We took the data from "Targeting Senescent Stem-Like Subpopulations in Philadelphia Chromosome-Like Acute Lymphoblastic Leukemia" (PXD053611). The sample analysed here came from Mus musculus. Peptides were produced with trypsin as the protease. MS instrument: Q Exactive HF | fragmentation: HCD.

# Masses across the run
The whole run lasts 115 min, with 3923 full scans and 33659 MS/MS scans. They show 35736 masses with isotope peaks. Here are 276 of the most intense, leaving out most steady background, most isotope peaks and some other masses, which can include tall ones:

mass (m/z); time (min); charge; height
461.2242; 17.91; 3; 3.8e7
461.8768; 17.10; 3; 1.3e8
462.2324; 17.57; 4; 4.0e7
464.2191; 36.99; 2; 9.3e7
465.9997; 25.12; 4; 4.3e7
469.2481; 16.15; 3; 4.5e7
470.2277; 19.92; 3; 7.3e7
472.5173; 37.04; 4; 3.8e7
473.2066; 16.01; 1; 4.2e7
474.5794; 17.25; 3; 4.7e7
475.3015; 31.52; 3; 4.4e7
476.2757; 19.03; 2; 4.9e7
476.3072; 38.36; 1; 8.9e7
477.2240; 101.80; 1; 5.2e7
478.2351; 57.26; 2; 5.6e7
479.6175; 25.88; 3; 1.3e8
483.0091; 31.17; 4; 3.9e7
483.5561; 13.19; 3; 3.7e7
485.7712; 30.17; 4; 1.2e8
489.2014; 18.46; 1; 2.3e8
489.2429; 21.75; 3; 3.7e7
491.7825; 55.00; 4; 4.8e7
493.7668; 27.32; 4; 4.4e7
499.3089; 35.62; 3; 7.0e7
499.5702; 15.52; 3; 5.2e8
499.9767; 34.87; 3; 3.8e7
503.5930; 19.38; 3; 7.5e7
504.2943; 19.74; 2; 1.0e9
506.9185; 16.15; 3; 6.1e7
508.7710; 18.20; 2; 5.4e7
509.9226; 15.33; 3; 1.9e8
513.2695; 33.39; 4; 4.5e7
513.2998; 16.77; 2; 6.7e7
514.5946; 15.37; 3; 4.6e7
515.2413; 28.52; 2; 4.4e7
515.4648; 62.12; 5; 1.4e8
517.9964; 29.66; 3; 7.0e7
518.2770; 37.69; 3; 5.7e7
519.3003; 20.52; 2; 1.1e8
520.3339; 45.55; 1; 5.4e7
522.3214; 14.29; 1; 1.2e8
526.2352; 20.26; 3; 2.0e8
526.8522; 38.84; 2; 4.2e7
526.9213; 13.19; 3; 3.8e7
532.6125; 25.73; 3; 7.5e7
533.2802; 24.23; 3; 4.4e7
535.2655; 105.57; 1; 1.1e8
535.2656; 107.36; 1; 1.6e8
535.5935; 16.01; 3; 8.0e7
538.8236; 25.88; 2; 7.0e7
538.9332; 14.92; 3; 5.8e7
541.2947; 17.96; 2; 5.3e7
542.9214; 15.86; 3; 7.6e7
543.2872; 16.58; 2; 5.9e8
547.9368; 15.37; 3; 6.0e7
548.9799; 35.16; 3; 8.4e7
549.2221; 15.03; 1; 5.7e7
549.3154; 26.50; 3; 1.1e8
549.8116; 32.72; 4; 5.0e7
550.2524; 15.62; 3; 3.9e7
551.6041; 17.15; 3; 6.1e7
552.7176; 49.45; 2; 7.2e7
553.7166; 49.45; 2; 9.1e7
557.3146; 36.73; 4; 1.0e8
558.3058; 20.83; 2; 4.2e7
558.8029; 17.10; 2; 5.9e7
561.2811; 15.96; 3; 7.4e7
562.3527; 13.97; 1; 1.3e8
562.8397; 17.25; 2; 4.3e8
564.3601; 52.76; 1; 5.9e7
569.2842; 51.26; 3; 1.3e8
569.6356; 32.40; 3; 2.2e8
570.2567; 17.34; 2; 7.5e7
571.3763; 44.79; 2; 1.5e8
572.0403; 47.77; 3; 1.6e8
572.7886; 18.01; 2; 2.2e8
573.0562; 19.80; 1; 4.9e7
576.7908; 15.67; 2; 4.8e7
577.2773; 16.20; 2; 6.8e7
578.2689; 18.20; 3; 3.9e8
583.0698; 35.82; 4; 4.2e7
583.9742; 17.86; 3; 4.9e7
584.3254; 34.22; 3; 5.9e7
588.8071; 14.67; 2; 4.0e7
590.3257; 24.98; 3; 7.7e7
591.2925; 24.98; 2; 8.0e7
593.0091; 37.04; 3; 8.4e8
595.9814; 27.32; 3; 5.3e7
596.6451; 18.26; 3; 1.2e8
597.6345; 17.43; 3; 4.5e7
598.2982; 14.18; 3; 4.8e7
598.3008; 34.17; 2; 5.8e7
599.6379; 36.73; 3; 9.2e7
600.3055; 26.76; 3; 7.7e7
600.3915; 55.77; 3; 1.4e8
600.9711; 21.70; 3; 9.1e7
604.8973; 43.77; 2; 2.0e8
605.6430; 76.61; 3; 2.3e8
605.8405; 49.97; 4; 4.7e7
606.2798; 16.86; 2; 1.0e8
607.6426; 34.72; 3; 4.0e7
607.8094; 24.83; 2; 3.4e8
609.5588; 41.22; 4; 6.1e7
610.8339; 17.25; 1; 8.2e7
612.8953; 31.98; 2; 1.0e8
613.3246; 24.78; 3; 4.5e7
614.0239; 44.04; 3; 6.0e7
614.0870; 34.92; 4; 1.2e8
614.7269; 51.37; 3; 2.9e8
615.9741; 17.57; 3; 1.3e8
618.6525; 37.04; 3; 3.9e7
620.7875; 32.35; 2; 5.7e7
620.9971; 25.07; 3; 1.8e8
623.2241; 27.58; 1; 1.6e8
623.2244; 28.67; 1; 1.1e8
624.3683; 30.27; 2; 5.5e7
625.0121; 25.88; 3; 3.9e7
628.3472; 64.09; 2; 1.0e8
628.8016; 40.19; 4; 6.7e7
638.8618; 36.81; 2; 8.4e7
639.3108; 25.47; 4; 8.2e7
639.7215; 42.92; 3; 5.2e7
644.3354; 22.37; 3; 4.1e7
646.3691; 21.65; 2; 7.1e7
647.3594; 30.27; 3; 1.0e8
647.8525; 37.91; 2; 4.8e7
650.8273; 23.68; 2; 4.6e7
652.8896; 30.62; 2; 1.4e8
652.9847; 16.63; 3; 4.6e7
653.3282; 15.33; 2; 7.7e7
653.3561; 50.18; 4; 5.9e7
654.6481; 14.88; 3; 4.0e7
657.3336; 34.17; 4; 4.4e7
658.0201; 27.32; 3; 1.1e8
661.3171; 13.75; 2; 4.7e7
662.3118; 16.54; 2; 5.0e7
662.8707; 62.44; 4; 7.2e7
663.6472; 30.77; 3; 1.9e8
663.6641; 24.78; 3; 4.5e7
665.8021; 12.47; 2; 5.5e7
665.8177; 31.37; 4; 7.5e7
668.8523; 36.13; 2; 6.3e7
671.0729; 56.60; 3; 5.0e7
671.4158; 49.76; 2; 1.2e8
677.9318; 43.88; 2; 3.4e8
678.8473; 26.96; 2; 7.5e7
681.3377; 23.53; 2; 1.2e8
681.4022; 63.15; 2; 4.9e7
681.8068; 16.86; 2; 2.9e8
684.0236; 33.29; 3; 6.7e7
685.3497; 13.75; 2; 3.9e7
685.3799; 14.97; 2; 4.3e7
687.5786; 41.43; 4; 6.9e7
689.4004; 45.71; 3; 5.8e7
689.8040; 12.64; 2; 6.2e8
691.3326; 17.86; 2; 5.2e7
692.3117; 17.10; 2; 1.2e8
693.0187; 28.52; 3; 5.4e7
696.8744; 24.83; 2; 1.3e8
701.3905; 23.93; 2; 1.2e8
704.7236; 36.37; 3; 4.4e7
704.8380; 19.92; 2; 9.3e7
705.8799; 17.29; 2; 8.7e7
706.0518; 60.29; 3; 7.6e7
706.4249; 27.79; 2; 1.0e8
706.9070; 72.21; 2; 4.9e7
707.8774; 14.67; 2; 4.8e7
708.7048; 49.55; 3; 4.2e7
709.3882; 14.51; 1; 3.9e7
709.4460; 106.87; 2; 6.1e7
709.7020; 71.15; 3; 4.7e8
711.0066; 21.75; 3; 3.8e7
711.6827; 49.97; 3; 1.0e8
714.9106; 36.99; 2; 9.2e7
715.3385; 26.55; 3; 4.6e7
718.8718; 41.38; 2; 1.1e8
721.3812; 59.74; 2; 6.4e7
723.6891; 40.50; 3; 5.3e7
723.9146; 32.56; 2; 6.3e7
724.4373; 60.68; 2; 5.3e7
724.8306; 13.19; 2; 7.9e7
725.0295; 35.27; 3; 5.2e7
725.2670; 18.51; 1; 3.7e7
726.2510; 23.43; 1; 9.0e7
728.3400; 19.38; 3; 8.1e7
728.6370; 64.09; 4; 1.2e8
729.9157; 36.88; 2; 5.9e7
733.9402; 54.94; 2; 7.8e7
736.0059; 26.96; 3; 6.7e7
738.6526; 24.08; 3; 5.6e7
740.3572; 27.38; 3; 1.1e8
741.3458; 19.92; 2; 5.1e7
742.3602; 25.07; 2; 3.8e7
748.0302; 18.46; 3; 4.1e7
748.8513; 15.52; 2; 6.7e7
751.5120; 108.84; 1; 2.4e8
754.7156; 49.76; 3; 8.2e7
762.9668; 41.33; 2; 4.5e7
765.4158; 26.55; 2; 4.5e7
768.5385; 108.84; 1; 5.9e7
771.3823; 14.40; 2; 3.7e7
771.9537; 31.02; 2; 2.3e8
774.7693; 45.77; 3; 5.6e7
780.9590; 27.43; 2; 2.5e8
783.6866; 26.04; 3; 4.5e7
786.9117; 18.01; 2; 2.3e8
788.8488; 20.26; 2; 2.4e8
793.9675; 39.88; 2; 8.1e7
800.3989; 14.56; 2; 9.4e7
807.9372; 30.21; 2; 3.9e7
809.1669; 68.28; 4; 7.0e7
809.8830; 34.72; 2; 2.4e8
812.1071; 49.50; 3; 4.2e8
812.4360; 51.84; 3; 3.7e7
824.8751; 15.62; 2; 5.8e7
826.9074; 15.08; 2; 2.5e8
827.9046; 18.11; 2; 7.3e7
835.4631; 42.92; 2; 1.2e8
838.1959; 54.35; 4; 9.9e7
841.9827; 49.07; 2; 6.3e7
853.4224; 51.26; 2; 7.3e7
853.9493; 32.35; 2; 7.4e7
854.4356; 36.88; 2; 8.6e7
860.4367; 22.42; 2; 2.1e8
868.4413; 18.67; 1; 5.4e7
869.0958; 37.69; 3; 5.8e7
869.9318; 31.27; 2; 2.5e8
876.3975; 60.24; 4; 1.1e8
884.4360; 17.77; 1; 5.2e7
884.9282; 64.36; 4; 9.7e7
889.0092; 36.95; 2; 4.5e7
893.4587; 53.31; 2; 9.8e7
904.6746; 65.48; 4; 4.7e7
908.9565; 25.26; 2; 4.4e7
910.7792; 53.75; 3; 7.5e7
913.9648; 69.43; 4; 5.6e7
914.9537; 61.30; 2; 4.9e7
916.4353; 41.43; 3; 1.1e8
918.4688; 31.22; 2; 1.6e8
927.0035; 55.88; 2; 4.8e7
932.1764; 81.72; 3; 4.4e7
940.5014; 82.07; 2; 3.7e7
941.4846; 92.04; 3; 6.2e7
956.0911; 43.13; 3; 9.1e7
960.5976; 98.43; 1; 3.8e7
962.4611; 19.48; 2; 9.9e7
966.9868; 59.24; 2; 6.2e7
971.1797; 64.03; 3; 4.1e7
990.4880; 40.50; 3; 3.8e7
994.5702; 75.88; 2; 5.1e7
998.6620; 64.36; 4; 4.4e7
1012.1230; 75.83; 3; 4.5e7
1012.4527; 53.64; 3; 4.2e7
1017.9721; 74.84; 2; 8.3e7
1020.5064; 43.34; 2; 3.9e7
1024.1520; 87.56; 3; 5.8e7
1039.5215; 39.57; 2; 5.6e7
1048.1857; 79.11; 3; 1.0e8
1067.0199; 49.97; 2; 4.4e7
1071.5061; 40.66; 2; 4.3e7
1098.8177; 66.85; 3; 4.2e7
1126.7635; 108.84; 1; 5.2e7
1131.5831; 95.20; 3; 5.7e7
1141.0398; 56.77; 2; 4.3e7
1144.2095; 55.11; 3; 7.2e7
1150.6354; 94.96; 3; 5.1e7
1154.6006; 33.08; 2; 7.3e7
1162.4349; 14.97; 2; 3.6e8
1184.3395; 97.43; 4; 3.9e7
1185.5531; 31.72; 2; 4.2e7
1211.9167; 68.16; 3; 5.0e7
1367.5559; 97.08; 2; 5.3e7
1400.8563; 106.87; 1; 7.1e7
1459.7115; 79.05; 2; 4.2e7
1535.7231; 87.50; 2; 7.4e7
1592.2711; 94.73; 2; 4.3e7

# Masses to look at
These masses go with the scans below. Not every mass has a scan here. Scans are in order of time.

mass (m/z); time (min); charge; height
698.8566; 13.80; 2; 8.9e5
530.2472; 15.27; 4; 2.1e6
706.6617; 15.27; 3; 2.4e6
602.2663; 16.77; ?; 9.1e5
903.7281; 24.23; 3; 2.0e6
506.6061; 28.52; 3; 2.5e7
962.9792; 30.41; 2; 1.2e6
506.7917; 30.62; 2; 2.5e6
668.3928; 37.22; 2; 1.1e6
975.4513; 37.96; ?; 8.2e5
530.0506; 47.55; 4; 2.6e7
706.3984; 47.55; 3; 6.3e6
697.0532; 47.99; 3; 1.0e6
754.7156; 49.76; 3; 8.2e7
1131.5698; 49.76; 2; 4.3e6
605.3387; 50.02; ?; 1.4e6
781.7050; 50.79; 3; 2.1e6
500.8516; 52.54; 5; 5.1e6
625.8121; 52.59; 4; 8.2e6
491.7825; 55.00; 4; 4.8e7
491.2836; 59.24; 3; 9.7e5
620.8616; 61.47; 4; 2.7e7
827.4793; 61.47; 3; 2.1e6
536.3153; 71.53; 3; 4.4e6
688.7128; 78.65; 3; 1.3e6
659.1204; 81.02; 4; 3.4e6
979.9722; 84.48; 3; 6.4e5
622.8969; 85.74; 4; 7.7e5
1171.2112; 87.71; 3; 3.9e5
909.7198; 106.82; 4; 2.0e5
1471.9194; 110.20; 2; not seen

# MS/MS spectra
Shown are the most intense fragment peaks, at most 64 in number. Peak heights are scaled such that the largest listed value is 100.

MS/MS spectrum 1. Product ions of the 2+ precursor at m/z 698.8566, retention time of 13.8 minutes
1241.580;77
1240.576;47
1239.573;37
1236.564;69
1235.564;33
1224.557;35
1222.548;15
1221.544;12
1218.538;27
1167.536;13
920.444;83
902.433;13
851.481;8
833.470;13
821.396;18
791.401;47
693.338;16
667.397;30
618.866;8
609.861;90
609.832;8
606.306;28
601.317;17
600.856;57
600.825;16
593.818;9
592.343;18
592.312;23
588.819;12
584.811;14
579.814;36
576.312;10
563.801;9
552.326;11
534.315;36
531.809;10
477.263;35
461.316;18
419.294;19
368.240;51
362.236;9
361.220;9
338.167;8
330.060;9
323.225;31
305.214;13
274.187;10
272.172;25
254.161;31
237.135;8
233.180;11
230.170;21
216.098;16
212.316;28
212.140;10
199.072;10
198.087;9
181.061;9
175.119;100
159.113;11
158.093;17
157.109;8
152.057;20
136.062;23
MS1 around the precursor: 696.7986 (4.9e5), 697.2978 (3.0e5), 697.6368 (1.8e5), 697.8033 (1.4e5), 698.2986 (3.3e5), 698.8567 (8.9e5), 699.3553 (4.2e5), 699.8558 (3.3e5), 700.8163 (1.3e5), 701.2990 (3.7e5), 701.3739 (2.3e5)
Fragment annotation: 175.119: y(1)+; 920.444: y(8)+; 791.401: y(7)+; 477.263: b(2)+; 606.306: b(3)+; 821.396: b(5)+; 158.093: y(1)-NH3+; 693.338: b(4)+; 305.214: whole tag; 902.433: y(8)-H2O+; 576.312: y(5)+; 274.187: y(2)+; 362.236: b(1)+; 361.220: y(3)+; 157.109: y(1)-H2O+
Assignment: [TMTpro]-GDESQSQSVR
Confidence in the match: 99%

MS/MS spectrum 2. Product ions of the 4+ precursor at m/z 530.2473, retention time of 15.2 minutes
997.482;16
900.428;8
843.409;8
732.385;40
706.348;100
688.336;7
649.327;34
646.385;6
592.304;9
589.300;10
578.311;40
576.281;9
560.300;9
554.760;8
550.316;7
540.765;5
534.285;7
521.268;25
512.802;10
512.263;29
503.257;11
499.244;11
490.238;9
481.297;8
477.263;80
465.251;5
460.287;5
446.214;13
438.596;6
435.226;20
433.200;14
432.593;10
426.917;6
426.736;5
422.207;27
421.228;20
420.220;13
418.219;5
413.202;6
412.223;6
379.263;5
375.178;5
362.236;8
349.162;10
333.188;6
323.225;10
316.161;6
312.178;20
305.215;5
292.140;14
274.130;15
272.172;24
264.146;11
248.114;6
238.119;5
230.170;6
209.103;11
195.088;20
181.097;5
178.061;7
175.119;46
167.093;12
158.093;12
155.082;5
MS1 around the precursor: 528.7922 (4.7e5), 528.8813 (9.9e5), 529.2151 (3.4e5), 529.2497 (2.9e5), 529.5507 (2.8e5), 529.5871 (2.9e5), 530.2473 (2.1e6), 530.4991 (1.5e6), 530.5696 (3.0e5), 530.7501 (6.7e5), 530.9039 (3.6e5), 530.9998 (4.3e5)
Fragment annotation: 706.348: y(8)+; 477.263: b(2)+; 175.119: y(1)+; 578.311: b(3)+; 732.385: b(5)+; 649.327: y(7)+; 512.263: b(8)-H3PO4++; 422.207: y(9)++; 521.268: y(5)+; 195.088: int(GH); 435.226: b(6)++; 997.482: y(11)+; 292.140: int(PGH); 420.220: y(4)+; 167.093: int(GH-CO); 158.093: y(1)-NH3+; 209.103: int(HA); 499.244: y(11)++; 503.257: y(5)-H2O+; 349.162: int(PGHG); 589.300: b(10)-H3PO4++; 592.304: y(6)+; 560.300: b(3)-H2O+; 576.281: y(13)-H3PO4++; 490.238: y(11)-H2O++; 900.428: y(10)+; 843.409: y(9)+; 362.236: b(1)+; 550.316: a(3)+; 688.336: y(8)-H2O+; 413.202: y(9)-H2O++; 316.161: y(3)-NH3+; 333.188: y(3)+; 305.215: whole tag; 540.765: y(12)-H3PO4++; 155.082: int(PG)
Assignment: [TMTpro]-GDTPGHAT[Phospho]PGHGGATSSAR
Confidence in the match: 99%

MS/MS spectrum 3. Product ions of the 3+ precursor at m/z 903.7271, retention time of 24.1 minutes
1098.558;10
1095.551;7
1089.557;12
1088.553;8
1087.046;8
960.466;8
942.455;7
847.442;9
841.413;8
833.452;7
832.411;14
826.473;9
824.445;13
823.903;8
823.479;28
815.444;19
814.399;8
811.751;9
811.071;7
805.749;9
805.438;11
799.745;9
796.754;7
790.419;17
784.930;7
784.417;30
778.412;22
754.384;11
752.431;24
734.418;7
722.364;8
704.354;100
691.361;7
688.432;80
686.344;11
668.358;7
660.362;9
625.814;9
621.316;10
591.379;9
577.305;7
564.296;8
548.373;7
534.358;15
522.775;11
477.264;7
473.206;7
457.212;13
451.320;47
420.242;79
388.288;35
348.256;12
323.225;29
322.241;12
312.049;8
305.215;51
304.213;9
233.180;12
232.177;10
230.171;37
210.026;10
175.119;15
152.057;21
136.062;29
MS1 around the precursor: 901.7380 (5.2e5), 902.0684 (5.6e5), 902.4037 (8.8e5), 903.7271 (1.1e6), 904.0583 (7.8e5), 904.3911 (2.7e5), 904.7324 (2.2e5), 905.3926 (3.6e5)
Fragment annotation: 704.354: b(5)-H2O+; 688.432: y(4)-CH4SO+; 420.242: b(1)+; 305.215: whole tag; 451.320: y(1)+; 752.431: y(4)+; 534.358: y(2)-CH4SO+; 522.775: b(8)-H3PO4++; 621.316: b(4)+; 591.379: y(3)-CH4SO+; 564.296: b(3)+; 722.364: b(5)+; 477.264: b(2)+; 691.361: b(11)-H3PO4++; 734.418: y(4)-H2O+
Assignment: [TMTpro]-DGSGTPS[Phospho]RHSLSGS[Phospho]S[Phospho]PGM[Oxidation]K[TMTpro]
Confidence in the match: 30%
Competing matches: [TMTpro]-DGSGTPS[Phospho]RHSLS[Phospho]GSS[Phospho]PGM[Oxidation]K[TMTpro], probability 20%; [TMTpro]-DGSGT[Phospho]PSRHSLSGS[Phospho]S[Phospho]PGM[Oxidation]K[TMTpro], probability 10%; [TMTpro]-DGSGT[Phospho]PSRHSLS[Phospho]GSS[Phospho]PGM[Oxidation]K[TMTpro], probability 5%; other, probability 35%

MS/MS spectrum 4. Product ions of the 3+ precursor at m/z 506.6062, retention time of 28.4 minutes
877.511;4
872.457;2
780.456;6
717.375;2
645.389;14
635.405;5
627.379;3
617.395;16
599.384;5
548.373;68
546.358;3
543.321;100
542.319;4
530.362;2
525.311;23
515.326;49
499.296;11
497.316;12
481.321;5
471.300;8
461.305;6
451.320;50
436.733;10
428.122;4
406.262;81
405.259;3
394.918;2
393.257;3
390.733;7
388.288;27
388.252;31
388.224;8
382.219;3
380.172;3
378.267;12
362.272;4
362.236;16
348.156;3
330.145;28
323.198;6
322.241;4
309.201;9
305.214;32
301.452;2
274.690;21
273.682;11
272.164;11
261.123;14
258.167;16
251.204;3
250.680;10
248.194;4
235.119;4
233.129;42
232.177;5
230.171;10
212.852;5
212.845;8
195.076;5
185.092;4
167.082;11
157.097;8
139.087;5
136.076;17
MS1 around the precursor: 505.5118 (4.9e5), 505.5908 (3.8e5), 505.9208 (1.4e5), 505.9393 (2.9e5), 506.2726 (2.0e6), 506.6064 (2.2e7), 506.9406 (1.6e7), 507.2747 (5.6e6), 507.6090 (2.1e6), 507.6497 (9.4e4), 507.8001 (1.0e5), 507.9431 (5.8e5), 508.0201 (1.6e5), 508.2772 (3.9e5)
Fragment annotation: 543.321: b(2)+; 406.262: b(1)+; 548.373: y(2)+; 451.320: y(1)+; 515.326: a(2)+; 233.129: int(PY-CO); 305.214: whole tag; 525.311: b(2)-H2O+; 274.690: y(2)++; 136.076: Imm-Y; 617.395: y(3)-H3PO4+; 261.123: int(PY); 378.267: a(1)+; 272.164: b(2)++; 436.733: b(5)-H3PO4++; 309.201: y(3)-H3PO4++; 390.733: y(4)-H3PO4++; 780.456: y(4)-H3PO4+; 877.511: y(5)-H3PO4+; 235.119: int(HP); 428.122: int(PYS[Phospho]); 872.457: b(5)-H3PO4+; 530.362: y(2)-H2O+
Assignment: [TMTpro]-THPYS[Phospho]PK[TMTpro]
Confidence in the match: 99%

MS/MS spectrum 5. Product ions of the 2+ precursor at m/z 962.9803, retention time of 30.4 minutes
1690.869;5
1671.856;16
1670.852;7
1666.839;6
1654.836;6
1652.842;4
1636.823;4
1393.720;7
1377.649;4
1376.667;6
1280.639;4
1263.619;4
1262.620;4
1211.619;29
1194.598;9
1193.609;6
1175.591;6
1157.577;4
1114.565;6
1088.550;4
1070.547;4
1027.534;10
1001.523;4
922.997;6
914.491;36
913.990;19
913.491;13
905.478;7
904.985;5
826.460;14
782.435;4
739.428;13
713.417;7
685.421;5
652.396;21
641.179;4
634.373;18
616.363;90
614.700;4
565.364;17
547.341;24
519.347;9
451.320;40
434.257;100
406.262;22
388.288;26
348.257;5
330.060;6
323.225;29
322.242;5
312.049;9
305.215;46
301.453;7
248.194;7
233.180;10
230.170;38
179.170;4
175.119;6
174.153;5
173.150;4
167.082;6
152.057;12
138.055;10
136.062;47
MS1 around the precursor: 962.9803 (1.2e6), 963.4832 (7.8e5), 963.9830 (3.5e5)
Fragment annotation: 434.257: b(1)+; 616.363: b(3)-H3PO4+; 305.215: whole tag; 451.320: y(1)+; 914.491: b(6)-H3PO4+; 1211.619: y(9)+; 547.341: b(2)+; 406.262: a(1)+; 652.396: y(3)+; 913.990: precursor-H3PO4++; 565.364: y(2)+; 826.460: y(5)+; 739.428: y(4)+; 913.491: y(6)+; 1027.534: y(7)+; 1194.598: y(9)-NH3+; 519.347: a(2)+; 1393.720: y(11)-H3PO4+; 713.417: b(4)-H3PO4+; 1376.667: b(11)-H3PO4+; 1175.591: b(9)-H3PO4+; 1193.609: y(9)-H2O+; 1114.565: y(8)+; 1088.550: b(8)-H3PO4+; 1263.619: b(10)-H3PO4+ 13C; 1280.639: y(10)-H3PO4+; 1262.620: b(10)-H3PO4+; 1001.523: b(7)-H3PO4+
Assignment: [TMTpro]-ELS[Phospho]PSNSSSSNK[TMTpro]
Confidence in the match: 98%

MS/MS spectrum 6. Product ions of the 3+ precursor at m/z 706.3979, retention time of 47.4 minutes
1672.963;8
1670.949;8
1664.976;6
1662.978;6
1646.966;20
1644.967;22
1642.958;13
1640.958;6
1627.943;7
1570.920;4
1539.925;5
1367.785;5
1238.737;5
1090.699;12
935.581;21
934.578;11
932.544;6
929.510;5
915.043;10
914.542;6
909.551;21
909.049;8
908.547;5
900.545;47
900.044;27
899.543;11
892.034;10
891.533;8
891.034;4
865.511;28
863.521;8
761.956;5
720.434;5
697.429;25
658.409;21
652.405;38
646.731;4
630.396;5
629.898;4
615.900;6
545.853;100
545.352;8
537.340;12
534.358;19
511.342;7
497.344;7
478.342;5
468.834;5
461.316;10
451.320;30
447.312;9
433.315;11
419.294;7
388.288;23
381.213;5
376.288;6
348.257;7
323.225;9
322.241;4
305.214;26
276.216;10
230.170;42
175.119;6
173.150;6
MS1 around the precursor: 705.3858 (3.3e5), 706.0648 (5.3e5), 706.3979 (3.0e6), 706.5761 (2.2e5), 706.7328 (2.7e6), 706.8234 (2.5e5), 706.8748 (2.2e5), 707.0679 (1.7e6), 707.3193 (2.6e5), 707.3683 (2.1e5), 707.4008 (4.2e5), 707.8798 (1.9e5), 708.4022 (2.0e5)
Fragment annotation: 545.853: b(4)-H3PO4++; 451.320: y(1)+; 865.511: y(5)-CH4SO+; 305.214: whole tag; 534.358: y(2)-CH4SO+; 1090.699: b(4)-H3PO4+; 461.316: b(1)+; 447.312: b(2)++; 511.342: b(3)++; 929.510: y(5)+; 381.213: y(3)++; 630.396: b(6)-H3PO4++ 13C; 629.898: b(6)-H3PO4++
Assignment: [TMTpro]-RK[TMTpro]QS[Phospho]PAYM[Oxidation]K[TMTpro]
Confidence in the match: 99%

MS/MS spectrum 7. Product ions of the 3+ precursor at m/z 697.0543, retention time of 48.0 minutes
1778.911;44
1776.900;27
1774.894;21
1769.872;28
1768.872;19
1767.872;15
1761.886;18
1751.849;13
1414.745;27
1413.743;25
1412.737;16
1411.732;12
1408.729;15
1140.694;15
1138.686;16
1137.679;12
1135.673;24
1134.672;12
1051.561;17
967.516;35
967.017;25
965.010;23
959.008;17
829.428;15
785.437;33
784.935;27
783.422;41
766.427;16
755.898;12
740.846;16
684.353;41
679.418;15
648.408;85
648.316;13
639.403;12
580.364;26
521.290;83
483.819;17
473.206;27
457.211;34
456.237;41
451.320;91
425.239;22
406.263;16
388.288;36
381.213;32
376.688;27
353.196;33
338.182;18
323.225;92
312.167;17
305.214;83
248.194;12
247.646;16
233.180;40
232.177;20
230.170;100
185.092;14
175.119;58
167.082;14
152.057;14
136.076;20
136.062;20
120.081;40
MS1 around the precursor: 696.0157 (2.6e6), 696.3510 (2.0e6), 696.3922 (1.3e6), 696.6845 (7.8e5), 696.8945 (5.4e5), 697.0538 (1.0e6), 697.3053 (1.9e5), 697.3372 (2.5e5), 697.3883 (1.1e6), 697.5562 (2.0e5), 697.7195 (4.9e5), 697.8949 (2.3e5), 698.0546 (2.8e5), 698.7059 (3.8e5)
Fragment annotation: 451.320: y(1)+; 521.290: b(2)+; 305.214: whole tag; 783.422: b(4)+; 684.353: b(3)+; 785.437: y(11)++ 13C; 784.935: y(11)++; 580.364: y(2)+; 425.239: y(5)-H2O++; 136.076: Imm-Y; 1051.561: y(7)+; 406.263: b(1)+; 766.427: y(4)+
Assignment: [TMTpro]-TDYVVRPSTGEEK[TMTpro]
Confidence in the match: 95%

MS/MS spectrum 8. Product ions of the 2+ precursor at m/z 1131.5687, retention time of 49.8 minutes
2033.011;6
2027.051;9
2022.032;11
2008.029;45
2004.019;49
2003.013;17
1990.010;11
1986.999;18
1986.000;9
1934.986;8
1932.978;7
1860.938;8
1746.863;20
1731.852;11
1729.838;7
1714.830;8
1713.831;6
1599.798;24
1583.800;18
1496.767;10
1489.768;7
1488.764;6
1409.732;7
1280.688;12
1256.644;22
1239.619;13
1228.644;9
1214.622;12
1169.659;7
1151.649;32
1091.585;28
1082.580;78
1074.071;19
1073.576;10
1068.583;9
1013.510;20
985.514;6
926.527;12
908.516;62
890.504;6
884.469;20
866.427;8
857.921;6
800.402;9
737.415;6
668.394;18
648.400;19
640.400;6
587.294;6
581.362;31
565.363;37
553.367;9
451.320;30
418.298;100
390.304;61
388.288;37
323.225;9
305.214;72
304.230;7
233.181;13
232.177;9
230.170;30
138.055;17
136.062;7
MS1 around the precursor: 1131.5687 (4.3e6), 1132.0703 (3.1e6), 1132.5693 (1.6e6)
Fragment annotation: 418.298: b(1)+; 1082.580: precursor-H3PO4++; 305.214: whole tag; 908.516: y(5)-H3PO4+; 390.304: a(1)+; 565.363: y(2)+; 1151.649: y(7)-H3PO4+; 581.362: b(2)+; 451.320: y(1)+; 1599.798: b(11)-H3PO4+; 1256.644: b(8)+; 1746.863: y(12)-H3PO4+; 1013.510: b(6)+; 884.469: b(5)+; 648.400: y(3)-H3PO4+; 668.394: b(3)+; 1583.800: y(11)-H3PO4+; 1239.619: b(8)-NH3+; 1280.688: y(8)-H3PO4+; 1496.767: y(10)-H3PO4+; 800.402: b(11)-H3PO4++; 1228.644: a(8)+; 553.367: a(2)+; 1714.830: b(12)-H3PO4+ 13C; 1409.732: y(9)-H3PO4+; 737.415: b(4)-H2O+; 985.514: a(6)+; 640.400: a(3)+; 1713.831: b(12)-H3PO4+
Assignment: [TMTpro]-LYSSEESRPYT[Phospho]NK[TMTpro]
Confidence in the match: 99%

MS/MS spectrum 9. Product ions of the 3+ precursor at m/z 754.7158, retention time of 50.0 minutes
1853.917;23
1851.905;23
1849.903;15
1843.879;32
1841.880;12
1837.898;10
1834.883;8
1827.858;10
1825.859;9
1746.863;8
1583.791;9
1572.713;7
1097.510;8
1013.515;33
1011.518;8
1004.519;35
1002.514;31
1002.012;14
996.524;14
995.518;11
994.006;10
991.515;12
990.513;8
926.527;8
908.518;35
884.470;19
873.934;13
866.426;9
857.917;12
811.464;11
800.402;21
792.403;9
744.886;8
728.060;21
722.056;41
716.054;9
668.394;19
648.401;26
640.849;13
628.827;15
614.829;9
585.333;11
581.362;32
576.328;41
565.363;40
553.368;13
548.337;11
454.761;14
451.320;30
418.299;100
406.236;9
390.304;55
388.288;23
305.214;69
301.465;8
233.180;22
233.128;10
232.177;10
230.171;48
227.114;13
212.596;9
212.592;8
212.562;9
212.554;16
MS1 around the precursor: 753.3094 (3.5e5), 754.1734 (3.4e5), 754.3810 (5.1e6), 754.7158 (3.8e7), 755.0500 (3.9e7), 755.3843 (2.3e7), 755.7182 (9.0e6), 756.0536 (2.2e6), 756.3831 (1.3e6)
Same neutral mass as scan 8, at another charge and at about the same time. Shared peaks include that scan's b(1)+, b(2)+, b(3)+, b(5)+, b(6)+, y(1)+ and y(2)+.
Fragment annotation: 418.299: b(1)+; 305.214: whole tag; 390.304: a(1)+; 576.328: y(7)-H3PO4++; 722.056: precursor-H3PO4+++; 565.363: y(2)+; 908.518: y(5)-H3PO4+; 1013.515: b(6)+; 581.362: b(2)+; 451.320: y(1)+; 648.401: y(3)-H3PO4+; 800.402: b(11)-H3PO4++; 884.470: b(5)+; 668.394: b(3)+; 628.827: b(8)++; 454.761: y(5)-H3PO4++; 873.934: y(12)-H3PO4++; 553.368: a(2)+; 640.849: y(8)-H3PO4++; 548.337: y(2)-NH3+; 811.464: y(4)-H3PO4+; 406.236: y(4)-H3PO4++; 792.403: y(11)-H3PO4++; 1583.791: y(11)-H3PO4+; 1746.863: y(12)-H3PO4+
Assignment: [TMTpro]-LYSSEESRPYT[Phospho]NK[TMTpro]
Confidence in the match: 99%

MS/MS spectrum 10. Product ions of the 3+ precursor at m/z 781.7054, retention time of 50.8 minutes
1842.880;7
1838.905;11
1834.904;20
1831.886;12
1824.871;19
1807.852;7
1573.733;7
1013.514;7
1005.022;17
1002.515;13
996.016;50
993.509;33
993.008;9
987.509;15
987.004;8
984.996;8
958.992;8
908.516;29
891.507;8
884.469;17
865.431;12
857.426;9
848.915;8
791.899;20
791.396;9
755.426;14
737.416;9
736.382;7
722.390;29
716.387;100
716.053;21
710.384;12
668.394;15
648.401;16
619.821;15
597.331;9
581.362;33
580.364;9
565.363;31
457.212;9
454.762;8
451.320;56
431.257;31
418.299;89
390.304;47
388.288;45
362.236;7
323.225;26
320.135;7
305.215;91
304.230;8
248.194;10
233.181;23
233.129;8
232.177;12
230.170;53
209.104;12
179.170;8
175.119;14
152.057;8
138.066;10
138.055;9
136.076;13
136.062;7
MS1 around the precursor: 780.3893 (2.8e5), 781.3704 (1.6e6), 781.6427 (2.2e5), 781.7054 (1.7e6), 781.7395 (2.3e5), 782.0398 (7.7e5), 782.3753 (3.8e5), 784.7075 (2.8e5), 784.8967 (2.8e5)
Fragment annotation: 305.215: whole tag; 418.299: b(1)+; 451.320: y(1)+; 390.304: a(1)+; 581.362: b(2)+; 565.363: y(2)+; 908.516: y(5)-H3PO4+; 884.469: b(5)+; 648.401: y(3)-H3PO4+; 619.821: b(8)-H3PO4++; 668.394: b(3)+; 755.426: b(4)+; 136.076: Imm-Y; 737.416: b(4)-H2O+; 454.762: y(5)-H3PO4++; 1013.514: b(6)+
Assignment: [TMTpro]-LYSSEES[Phospho]RPYT[Phospho]NK[TMTpro] with an M+1 precursor
Confidence in the match: 98%

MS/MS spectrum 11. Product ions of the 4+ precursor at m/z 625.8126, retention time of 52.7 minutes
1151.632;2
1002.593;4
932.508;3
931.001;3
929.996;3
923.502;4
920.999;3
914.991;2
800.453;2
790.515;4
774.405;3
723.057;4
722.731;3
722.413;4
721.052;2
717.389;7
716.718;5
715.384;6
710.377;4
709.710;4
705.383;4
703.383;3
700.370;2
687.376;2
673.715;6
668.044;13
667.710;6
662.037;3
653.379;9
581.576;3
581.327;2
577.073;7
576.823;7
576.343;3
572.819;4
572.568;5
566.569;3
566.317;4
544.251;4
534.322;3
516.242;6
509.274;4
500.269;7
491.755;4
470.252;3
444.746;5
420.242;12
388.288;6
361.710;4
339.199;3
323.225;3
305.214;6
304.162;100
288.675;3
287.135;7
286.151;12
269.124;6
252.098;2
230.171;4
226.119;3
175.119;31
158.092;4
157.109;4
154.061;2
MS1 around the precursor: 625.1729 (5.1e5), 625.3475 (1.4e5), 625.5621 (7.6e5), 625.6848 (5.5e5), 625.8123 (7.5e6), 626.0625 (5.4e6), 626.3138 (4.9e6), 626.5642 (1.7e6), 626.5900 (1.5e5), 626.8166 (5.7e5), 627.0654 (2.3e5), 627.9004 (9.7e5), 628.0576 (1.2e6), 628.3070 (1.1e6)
Fragment annotation: 304.162: y(2)+; 175.119: y(1)+; 286.151: y(2)-H2O+; 420.242: b(1)+; 653.379: y(8)++; 287.135: y(2)-NH3+; 516.242: y(4)+; 305.214: whole tag; 790.515: int(PFLK[TMTpro]); 1002.593: int(PFLK[TMTpro]PD); 157.109: y(1)-H2O+; 158.092: y(1)-NH3+; 705.383: b(3)+; 576.343: b(2)+; 288.675: b(2)++; 774.405: b(4)-H3PO4+; 687.376: b(3)-H2O+
Assignment: [TMTpro]-DRES[Phospho]RS[Phospho]PFLK[TMTpro]PDER
Confidence in the match: 99%

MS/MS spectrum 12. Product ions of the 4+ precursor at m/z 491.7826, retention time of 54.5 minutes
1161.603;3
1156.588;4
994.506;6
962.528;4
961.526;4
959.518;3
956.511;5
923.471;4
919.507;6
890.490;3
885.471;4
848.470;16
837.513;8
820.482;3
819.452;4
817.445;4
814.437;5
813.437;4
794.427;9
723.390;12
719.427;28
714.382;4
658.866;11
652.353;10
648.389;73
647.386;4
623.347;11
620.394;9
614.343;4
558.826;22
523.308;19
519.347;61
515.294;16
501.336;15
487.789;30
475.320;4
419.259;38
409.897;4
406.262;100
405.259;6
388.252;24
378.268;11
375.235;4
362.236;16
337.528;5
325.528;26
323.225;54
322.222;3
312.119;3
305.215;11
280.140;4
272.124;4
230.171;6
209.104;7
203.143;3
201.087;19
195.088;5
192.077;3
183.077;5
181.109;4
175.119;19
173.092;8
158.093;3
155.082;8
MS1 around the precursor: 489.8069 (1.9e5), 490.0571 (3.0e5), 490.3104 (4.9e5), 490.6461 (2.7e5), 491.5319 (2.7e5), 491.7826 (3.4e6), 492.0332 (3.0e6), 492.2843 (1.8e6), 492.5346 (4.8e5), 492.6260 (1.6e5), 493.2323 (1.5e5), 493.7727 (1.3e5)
Fragment annotation: nothing assigned
Assignment: no reliable match

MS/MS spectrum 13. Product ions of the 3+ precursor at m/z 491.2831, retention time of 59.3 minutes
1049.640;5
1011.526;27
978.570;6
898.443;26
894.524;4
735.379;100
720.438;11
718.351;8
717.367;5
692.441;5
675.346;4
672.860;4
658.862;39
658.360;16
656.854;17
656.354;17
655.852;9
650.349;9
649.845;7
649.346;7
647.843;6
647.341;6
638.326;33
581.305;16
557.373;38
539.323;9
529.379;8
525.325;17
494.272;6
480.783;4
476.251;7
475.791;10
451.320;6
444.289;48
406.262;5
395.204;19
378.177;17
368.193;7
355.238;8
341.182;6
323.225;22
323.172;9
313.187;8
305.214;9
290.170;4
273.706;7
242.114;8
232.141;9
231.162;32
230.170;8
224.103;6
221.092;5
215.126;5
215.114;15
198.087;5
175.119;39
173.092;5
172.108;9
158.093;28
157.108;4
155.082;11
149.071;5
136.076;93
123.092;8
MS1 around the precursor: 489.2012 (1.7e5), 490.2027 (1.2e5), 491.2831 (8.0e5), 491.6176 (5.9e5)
Fragment annotation: 735.379: y(7)+; 136.076: Imm-Y; 175.119: y(1)+; 557.373: b(2)-NH3+; 638.326: y(6)+; 231.162: b(1)++; 158.093: y(1)-NH3+; 1011.526: y(9)+; 898.443: y(8)+; 395.204: y(3)+; 378.177: y(3)-NH3+; 581.305: y(5)+; 215.114: y(2)-NH3+; 155.082: int(PG); 720.438: b(3)-NH3+; 539.323: b(7)++; 232.141: y(2)+; 305.214: whole tag; 242.114: int(PGS); 718.351: y(7)-NH3+; 368.193: y(7)++; 978.570: b(6)+; 494.272: y(4)+; 341.182: int(PGSV); 224.103: int(PGS-H2O); 717.367: y(7)-H2O+; 221.092: int(YG); 480.783: b(6)-H2O++; 157.108: y(1)-H2O+
Assignment: [TMTpro]-RLYPGSVYGR
Confidence in the match: 99%

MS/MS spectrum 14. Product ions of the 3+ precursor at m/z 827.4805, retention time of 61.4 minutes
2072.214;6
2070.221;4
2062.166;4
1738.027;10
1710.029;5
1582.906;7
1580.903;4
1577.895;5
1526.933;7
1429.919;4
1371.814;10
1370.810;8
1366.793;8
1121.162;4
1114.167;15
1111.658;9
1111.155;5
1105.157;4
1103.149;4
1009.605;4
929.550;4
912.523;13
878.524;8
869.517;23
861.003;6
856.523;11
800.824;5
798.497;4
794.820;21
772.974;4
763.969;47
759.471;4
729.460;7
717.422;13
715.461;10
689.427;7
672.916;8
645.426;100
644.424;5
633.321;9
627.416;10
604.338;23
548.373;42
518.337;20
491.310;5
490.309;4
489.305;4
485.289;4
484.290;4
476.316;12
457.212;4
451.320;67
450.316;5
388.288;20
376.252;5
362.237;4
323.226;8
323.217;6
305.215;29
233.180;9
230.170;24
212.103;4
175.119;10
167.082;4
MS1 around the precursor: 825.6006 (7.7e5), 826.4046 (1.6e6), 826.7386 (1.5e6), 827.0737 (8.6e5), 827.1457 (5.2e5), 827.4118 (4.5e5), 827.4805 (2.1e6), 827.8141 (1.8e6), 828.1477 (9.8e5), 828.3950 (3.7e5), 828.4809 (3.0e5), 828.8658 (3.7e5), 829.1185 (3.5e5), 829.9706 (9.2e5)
Fragment annotation: 645.426: y(3)+; 451.320: y(1)+; 763.969: b(9)-H3PO4++; 548.373: y(2)+; 305.215: whole tag; 869.517: b(11)-H3PO4++; 794.820: precursor-H3PO4+++; 518.337: b(2)+; 912.523: b(6)+; 856.523: y(5)+; 627.416: y(3)-H2O+; 1738.027: b(11)-H3PO4+; 672.916: b(7)++; 1526.933: b(9)-H3PO4+; 729.460: b(8)++; 323.217: y(3)++; 212.103: int(PN); 759.471: y(4)+; 362.237: b(1)+
Assignment: [TMTpro]-GRPPAEK[TMTpro]LS[Phospho]PNPPK[TMTpro]
Confidence in the match: 99%

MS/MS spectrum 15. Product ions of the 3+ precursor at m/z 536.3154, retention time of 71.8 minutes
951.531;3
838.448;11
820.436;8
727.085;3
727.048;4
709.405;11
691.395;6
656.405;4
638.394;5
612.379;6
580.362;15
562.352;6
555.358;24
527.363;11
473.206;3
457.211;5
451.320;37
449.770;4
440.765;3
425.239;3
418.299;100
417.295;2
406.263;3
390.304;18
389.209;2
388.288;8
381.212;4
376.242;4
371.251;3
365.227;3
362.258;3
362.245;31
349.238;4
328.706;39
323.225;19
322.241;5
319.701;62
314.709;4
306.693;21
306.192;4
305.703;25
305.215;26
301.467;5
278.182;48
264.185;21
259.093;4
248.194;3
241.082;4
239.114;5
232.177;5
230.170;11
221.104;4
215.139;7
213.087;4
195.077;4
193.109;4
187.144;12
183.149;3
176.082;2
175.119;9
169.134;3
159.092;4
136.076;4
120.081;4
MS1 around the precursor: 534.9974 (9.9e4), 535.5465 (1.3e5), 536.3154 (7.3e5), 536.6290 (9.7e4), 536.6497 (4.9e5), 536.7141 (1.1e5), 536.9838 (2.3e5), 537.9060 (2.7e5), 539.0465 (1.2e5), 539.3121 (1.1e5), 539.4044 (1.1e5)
Fragment annotation: 418.299: b(1)+; 319.701: b(3)-H2O++; 278.182: b(2)++; 328.706: b(3)++; 451.320: y(1)+; 305.215: whole tag; 555.358: b(2)+; 390.304: a(1)+; 580.362: y(2)+; 187.144: int(TL-CO); 527.363: a(2)+; 838.448: y(4)+; 709.405: y(3)+; 820.436: y(4)-H2O+; 215.139: int(TL); 691.395: y(3)-H2O+; 562.352: y(2)-H2O+; 638.394: b(3)-H2O+; 239.114: int(HT); 241.082: int(EE-H2O); 449.770: b(5)++; 656.405: b(3)+; 259.093: int(EE); 221.104: int(HT-H2O); 376.242: b(4)-H2O++; 951.531: y(5)+; 440.765: b(5)-H2O++
Assignment: [TMTpro]-LHTLEEEK[TMTpro]
Confidence in the match: 99%

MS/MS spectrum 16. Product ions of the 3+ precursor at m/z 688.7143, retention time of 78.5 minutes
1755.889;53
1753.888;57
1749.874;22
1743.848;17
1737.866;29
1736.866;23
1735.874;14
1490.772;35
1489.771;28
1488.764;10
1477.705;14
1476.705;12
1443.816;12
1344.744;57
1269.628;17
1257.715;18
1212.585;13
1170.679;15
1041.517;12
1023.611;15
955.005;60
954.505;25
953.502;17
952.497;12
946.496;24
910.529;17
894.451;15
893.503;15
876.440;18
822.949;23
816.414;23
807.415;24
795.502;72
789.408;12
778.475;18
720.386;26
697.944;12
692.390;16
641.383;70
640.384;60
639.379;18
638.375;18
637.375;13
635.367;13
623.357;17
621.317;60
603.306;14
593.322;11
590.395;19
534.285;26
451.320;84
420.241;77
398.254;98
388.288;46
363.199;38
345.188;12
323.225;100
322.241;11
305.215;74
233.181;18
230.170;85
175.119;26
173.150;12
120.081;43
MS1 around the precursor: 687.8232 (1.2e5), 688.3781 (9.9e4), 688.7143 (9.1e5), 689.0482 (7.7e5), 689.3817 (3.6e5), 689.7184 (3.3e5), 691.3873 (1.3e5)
Fragment annotation: 398.254: y(4)++; 451.320: y(1)+; 420.241: b(1)+; 305.215: whole tag; 795.502: y(4)+; 621.317: b(3)+; 1344.744: y(9)+; 120.081: Imm-F; 720.386: b(4)+; 534.285: b(2)+; 807.415: b(5)+; 822.949: y(12)++; 590.395: y(2)-NH3+; 1257.715: y(8)+; 778.475: y(4)-NH3+; 876.440: b(6)-H2O+; 910.529: y(5)+; 1269.628: b(9)+; 692.390: a(4)+; 893.503: y(5)-NH3+; 1023.611: y(6)+; 894.451: b(6)+; 1170.679: y(7)+; 603.306: b(3)-H2O+; 1443.816: y(10)+; 1041.517: b(7)+; 345.188: int(STR); 789.408: b(5)-H2O+; 593.322: a(3)+
Assignment: [TMTpro]-DNSVSSFLDSTRK[TMTpro]
Confidence in the match: 99%

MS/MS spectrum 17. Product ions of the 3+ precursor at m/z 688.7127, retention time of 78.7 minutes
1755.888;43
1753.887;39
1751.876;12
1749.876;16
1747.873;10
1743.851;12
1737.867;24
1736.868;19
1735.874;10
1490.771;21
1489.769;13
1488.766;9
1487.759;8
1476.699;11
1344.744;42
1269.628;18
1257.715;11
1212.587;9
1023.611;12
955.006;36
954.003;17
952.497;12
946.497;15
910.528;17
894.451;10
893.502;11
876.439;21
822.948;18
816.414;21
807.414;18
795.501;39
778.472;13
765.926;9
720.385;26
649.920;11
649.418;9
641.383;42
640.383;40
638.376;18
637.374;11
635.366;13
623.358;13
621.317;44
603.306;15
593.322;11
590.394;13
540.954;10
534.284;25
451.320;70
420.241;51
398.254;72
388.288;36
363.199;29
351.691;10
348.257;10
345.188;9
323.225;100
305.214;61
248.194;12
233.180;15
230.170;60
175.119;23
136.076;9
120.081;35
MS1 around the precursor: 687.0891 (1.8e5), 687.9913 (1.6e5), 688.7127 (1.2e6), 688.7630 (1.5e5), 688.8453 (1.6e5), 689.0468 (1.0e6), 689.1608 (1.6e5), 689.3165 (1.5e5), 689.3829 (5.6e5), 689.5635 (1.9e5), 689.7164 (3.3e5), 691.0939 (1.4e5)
Same precursor as scan 16 and at about the same time. Recurring here: scan 16's y(1)+, y(4)+, y(4)++, y(5)+, y(6)+, y(8)+, y(9)+ and y(12)++.
Fragment annotation: 398.254: y(4)++; 451.320: y(1)+; 305.214: whole tag; 420.241: b(1)+; 621.317: b(3)+; 1344.744: y(9)+; 795.501: y(4)+; 120.081: Imm-F; 720.385: b(4)+; 534.284: b(2)+; 876.439: b(6)-H2O+; 807.414: b(5)+; 1269.628: b(9)+; 822.948: y(12)++; 910.528: y(5)+; 603.306: b(3)-H2O+; 590.394: y(2)-NH3+; 778.472: y(4)-NH3+; 1023.611: y(6)+; 1257.715: y(8)+; 893.502: y(5)-NH3+; 593.322: a(3)+; 894.451: b(6)+; 345.188: int(STR); 765.926: y(11)++
Assignment: [TMTpro]-DNSVSSFLDSTRK[TMTpro]
Confidence in the match: 99%

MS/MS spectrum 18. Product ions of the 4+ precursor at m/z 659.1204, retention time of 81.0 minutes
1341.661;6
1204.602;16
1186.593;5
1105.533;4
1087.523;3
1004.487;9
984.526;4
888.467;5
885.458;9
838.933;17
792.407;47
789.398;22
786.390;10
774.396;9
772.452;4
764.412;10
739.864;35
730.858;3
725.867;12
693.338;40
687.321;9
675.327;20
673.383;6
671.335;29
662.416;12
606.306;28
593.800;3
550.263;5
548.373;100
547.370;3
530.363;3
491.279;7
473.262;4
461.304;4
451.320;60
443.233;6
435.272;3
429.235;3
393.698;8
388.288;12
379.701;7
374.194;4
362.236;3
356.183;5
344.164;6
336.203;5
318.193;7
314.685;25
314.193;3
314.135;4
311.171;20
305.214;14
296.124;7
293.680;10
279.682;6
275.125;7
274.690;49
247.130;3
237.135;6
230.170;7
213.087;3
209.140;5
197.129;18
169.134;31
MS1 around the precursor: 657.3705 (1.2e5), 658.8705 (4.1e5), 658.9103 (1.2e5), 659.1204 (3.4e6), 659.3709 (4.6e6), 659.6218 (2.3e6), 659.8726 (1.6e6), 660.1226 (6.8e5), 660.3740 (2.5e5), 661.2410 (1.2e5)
Fragment annotation: 548.373: y(2)+; 451.320: y(1)+; 274.690: y(2)++; 792.407: b(5)+; 693.338: b(4)+; 739.864: b(11)++; 169.134: int(VP-CO); 671.335: b(10)++; 606.306: b(3)+; 789.398: b(12)++; 311.171: int(PVN); 675.327: b(4)-H2O+; 197.129: int(VP); 838.933: b(13)++; 1204.602: b(9)+; 305.214: whole tag; 662.416: y(3)+; 764.412: a(5)+; 687.321: int(PDTVHH); 774.396: b(5)-H2O+; 1004.487: b(7)+; 296.124: int(PDT-H2O); 275.125: int(HH); 491.279: b(2)+; 1341.661: b(10)+; 237.135: int(VH); 550.263: int(PDTVH); 888.467: b(14)++; 1186.593: b(9)-H2O+; 336.203: int(HVV); 209.140: int(VH-CO); 374.194: int(VHH); 314.135: int(PDT); 1105.533: b(8)+; 473.262: int(VHHV); 247.130: int(HH-CO); 213.087: int(PD); 435.272: int(HVVV); 1087.523: b(8)-H2O+; 730.858: b(11)-H2O++; 530.363: y(2)-H2O+; 362.236: b(1)+
Assignment: [TMTpro]-GEDSVPDTVHHVVVPVNPK[TMTpro]
Confidence in the match: 99%

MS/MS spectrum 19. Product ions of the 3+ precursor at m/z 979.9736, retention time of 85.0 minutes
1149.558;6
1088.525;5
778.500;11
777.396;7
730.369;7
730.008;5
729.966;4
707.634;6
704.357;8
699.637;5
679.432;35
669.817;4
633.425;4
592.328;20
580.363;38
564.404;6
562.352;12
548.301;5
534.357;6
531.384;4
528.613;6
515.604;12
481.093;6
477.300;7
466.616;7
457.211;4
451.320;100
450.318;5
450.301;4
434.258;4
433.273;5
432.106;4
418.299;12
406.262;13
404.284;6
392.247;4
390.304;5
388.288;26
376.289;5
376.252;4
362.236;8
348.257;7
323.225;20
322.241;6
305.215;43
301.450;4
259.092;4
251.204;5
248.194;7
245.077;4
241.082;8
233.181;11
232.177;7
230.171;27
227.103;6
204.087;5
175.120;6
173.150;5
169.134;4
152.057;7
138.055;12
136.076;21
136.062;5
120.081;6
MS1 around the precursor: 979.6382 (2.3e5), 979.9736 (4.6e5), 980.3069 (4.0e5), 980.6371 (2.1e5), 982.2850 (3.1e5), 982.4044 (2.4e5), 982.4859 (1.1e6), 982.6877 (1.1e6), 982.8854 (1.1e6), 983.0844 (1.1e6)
Fragment annotation: nothing assigned
Assignment: none found

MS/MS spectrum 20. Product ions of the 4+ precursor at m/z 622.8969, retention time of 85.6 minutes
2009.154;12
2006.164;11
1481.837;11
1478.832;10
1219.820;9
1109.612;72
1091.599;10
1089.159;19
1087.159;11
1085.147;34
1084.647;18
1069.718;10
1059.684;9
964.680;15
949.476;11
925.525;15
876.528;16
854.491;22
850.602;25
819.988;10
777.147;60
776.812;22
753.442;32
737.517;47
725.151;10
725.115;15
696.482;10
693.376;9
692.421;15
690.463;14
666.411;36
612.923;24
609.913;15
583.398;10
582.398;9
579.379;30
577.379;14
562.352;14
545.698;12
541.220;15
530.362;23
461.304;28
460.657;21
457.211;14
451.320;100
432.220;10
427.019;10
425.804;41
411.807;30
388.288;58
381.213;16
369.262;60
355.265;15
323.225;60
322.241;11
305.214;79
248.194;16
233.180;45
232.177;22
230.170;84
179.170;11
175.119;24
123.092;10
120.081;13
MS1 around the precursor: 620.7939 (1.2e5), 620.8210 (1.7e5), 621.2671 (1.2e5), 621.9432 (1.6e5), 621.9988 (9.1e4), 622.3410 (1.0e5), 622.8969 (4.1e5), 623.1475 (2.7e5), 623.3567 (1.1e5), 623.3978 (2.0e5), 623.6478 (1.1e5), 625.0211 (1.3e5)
Fragment annotation: 451.320: y(1)+; 305.214: whole tag; 1109.612: y(8)+; 369.262: b(1)++; 737.517: b(1)+; 425.804: b(2)++; 666.411: y(3)+; 753.442: y(4)+; 579.379: y(2)+; 850.602: b(2)+; 854.491: y(5)+; 460.657: b(4)+++; 876.528: y(11)++; 925.525: y(6)+; 562.352: y(2)-NH3+; 545.698: b(7)+++; 819.988: y(10)++; 1091.599: y(8)-H2O+
Assignment: [TMTpro]-K[TMTpro]LPK[TMTpro]PSATSSQK[TMTpro]
Confidence in the match: 99%

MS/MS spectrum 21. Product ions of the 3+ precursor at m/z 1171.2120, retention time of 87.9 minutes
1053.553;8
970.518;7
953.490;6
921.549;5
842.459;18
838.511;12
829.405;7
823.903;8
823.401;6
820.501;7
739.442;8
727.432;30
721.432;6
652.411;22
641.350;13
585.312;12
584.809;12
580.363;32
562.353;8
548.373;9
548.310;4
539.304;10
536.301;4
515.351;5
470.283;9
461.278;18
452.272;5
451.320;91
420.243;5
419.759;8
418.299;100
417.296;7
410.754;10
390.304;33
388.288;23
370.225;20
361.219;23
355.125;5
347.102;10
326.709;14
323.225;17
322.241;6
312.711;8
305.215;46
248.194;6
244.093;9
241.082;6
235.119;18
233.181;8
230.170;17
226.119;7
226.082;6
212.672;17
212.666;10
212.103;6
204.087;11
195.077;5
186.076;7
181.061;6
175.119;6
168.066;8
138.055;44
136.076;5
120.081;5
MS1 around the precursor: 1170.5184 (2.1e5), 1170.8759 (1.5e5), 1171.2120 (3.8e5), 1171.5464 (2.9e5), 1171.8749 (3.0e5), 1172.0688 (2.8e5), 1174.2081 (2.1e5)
Fragment annotation: 418.299: b(1)+; 451.320: y(1)+; 305.215: whole tag; 390.304: a(1)+; 580.363: y(2)+; 727.432: y(3)+; 361.219: b(4)-H2O++; 652.411: b(3)+; 370.225: b(4)++; 461.278: b(6)-H3PO4++; 235.119: int(PH); 842.459: y(4)+; 326.709: b(3)++; 641.350: b(9)-H3PO4++; 838.511: b(5)+; 585.312: b(8)-H3PO4++ 13C; 584.809: b(8)-H3PO4++; 347.102: int(C[Carbamidomethyl]GE); 410.754: b(5)-H2O++; 244.093: int(DQ); 1053.553: y(6)-H2O+; 562.353: y(2)-H2O+; 419.759: b(5)++; 739.442: b(4)+; 970.518: y(5)+; 820.501: b(5)-H2O+; 953.490: y(5)-NH3+; 721.432: b(4)-H2O+; 120.081: Imm-F; 515.351: b(2)+; 921.549: b(6)-H3PO4+
Assignment: [TMTpro]-LPHSVT[Phospho]C[Carbamidomethyl]SLC[Carbamidomethyl]GEVDQNEETQDFEK[TMTpro] with an M+1 precursor
Confidence in the match: 45%
Competing matches: [TMTpro]-LPHSVTC[Carbamidomethyl]S[Phospho]LC[Carbamidomethyl]GEVDQNEETQDFEK[TMTpro] with an M+1 precursor, probability 45%; [TMTpro]-LPHSVTC[Carbamidomethyl]SLC[Carbamidomethyl]GEVDQNEET[Phospho]QDFEK[TMTpro] with an M+1 precursor, probability 10%

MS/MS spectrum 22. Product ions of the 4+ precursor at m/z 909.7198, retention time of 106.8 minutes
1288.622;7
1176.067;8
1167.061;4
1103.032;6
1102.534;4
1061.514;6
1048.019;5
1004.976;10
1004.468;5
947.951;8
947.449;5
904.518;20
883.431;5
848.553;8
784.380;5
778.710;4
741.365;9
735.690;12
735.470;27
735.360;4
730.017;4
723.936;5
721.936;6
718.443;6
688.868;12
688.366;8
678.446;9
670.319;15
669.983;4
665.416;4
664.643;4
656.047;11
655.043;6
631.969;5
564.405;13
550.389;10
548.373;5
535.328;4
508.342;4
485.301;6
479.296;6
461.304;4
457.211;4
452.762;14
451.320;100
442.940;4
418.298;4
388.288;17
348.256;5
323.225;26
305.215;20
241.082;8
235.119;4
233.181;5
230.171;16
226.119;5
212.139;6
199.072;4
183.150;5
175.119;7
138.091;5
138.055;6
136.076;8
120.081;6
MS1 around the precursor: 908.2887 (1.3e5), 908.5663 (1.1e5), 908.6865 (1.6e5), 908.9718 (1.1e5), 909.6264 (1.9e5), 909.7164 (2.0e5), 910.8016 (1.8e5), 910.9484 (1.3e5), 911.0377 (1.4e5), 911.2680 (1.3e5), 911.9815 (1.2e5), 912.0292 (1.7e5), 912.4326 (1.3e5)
Fragment annotation: 451.320: y(1)+; 735.470: y(4)+; 904.518: b(5)+; 305.215: whole tag; 670.319: b(14)+++ 13C; 452.762: b(5)++; 564.405: y(2)+; 688.868: b(9)++ 13C; 1004.976: b(14)++ 13C; 678.446: y(3)+; 848.553: y(5)+; 947.951: b(13)++ 13C; 688.366: b(9)++; 1103.032: b(16)-H3PO4++ 13C; 718.443: y(4)-NH3+; 947.449: b(13)++; 1004.468: b(14)++; 631.969: b(13)+++; 669.983: b(14)+++; 1102.534: b(16)-H3PO4++
Assignment: [TMTpro]-RITNDAREDEMEENLT[Phospho]QVGSILGNLK[TMTpro] with an M+2 precursor
Confidence in the match: 65%
Competing matches: [TMTpro]-RITNDAREDEMEENLTQVGS[Phospho]ILGNLK[TMTpro] with an M+2 precursor, probability 20%; other, probability 15%

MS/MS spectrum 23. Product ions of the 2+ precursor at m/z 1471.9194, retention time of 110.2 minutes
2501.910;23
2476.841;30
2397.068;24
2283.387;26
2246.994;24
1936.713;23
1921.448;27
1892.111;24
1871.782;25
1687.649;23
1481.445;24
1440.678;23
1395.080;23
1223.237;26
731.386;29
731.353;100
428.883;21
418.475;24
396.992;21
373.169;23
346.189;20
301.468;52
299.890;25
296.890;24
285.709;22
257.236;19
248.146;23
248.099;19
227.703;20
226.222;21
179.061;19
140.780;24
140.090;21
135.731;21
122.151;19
Fragment annotation: nothing assigned
Assignment: no peptide assigned

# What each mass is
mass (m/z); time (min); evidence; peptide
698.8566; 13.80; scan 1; [TMTpro]-GDESQSQSVR
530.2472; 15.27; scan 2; [TMTpro]-GDTPGHAT[Phospho]PGHGGATSSAR
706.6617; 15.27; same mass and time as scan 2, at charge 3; [TMTpro]-GDTPGHAT[Phospho]PGHGGATSSAR
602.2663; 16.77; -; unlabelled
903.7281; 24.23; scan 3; [TMTpro]-DGSGTPS[Phospho]RHSLSGS[Phospho]S[Phospho]PGM[Oxidation]K[TMTpro] (only a guess)
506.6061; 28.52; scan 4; [TMTpro]-THPYS[Phospho]PK[TMTpro]
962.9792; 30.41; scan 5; [TMTpro]-ELS[Phospho]PSNSSSSNK[TMTpro]
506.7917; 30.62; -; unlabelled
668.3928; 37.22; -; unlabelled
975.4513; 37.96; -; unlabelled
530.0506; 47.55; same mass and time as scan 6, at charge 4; [TMTpro]-RK[TMTpro]QS[Phospho]PAYM[Oxidation]K[TMTpro]
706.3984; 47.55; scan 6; [TMTpro]-RK[TMTpro]QS[Phospho]PAYM[Oxidation]K[TMTpro]
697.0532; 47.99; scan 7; [TMTpro]-TDYVVRPSTGEEK[TMTpro]
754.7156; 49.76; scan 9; [TMTpro]-LYSSEESRPYT[Phospho]NK[TMTpro]
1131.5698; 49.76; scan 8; [TMTpro]-LYSSEESRPYT[Phospho]NK[TMTpro]
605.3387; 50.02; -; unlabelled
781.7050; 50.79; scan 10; [TMTpro]-LYSSEES[Phospho]RPYT[Phospho]NK[TMTpro] with an M+1 precursor
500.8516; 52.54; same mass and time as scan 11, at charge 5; [TMTpro]-DRES[Phospho]RS[Phospho]PFLK[TMTpro]PDER
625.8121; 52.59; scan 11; [TMTpro]-DRES[Phospho]RS[Phospho]PFLK[TMTpro]PDER
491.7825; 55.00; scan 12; unlabelled
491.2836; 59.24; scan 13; [TMTpro]-RLYPGSVYGR
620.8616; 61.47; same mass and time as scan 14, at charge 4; [TMTpro]-GRPPAEK[TMTpro]LS[Phospho]PNPPK[TMTpro]
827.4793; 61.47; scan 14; [TMTpro]-GRPPAEK[TMTpro]LS[Phospho]PNPPK[TMTpro]
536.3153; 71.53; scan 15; [TMTpro]-LHTLEEEK[TMTpro]
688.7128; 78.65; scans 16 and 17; [TMTpro]-DNSVSSFLDSTRK[TMTpro]
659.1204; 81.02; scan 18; [TMTpro]-GEDSVPDTVHHVVVPVNPK[TMTpro]
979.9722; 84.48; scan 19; unlabelled
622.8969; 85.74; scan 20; [TMTpro]-K[TMTpro]LPK[TMTpro]PSATSSQK[TMTpro]
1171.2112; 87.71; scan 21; [TMTpro]-LPHSVT[Phospho]C[Carbamidomethyl]SLC[Carbamidomethyl]GEVDQNEETQDFEK[TMTpro] with an M+1 precursor (site uncertain)
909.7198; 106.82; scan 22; [TMTpro]-RITNDAREDEMEENLT[Phospho]QVGSILGNLK[TMTpro] with an M+2 precursor (site uncertain)
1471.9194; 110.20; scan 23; unlabelled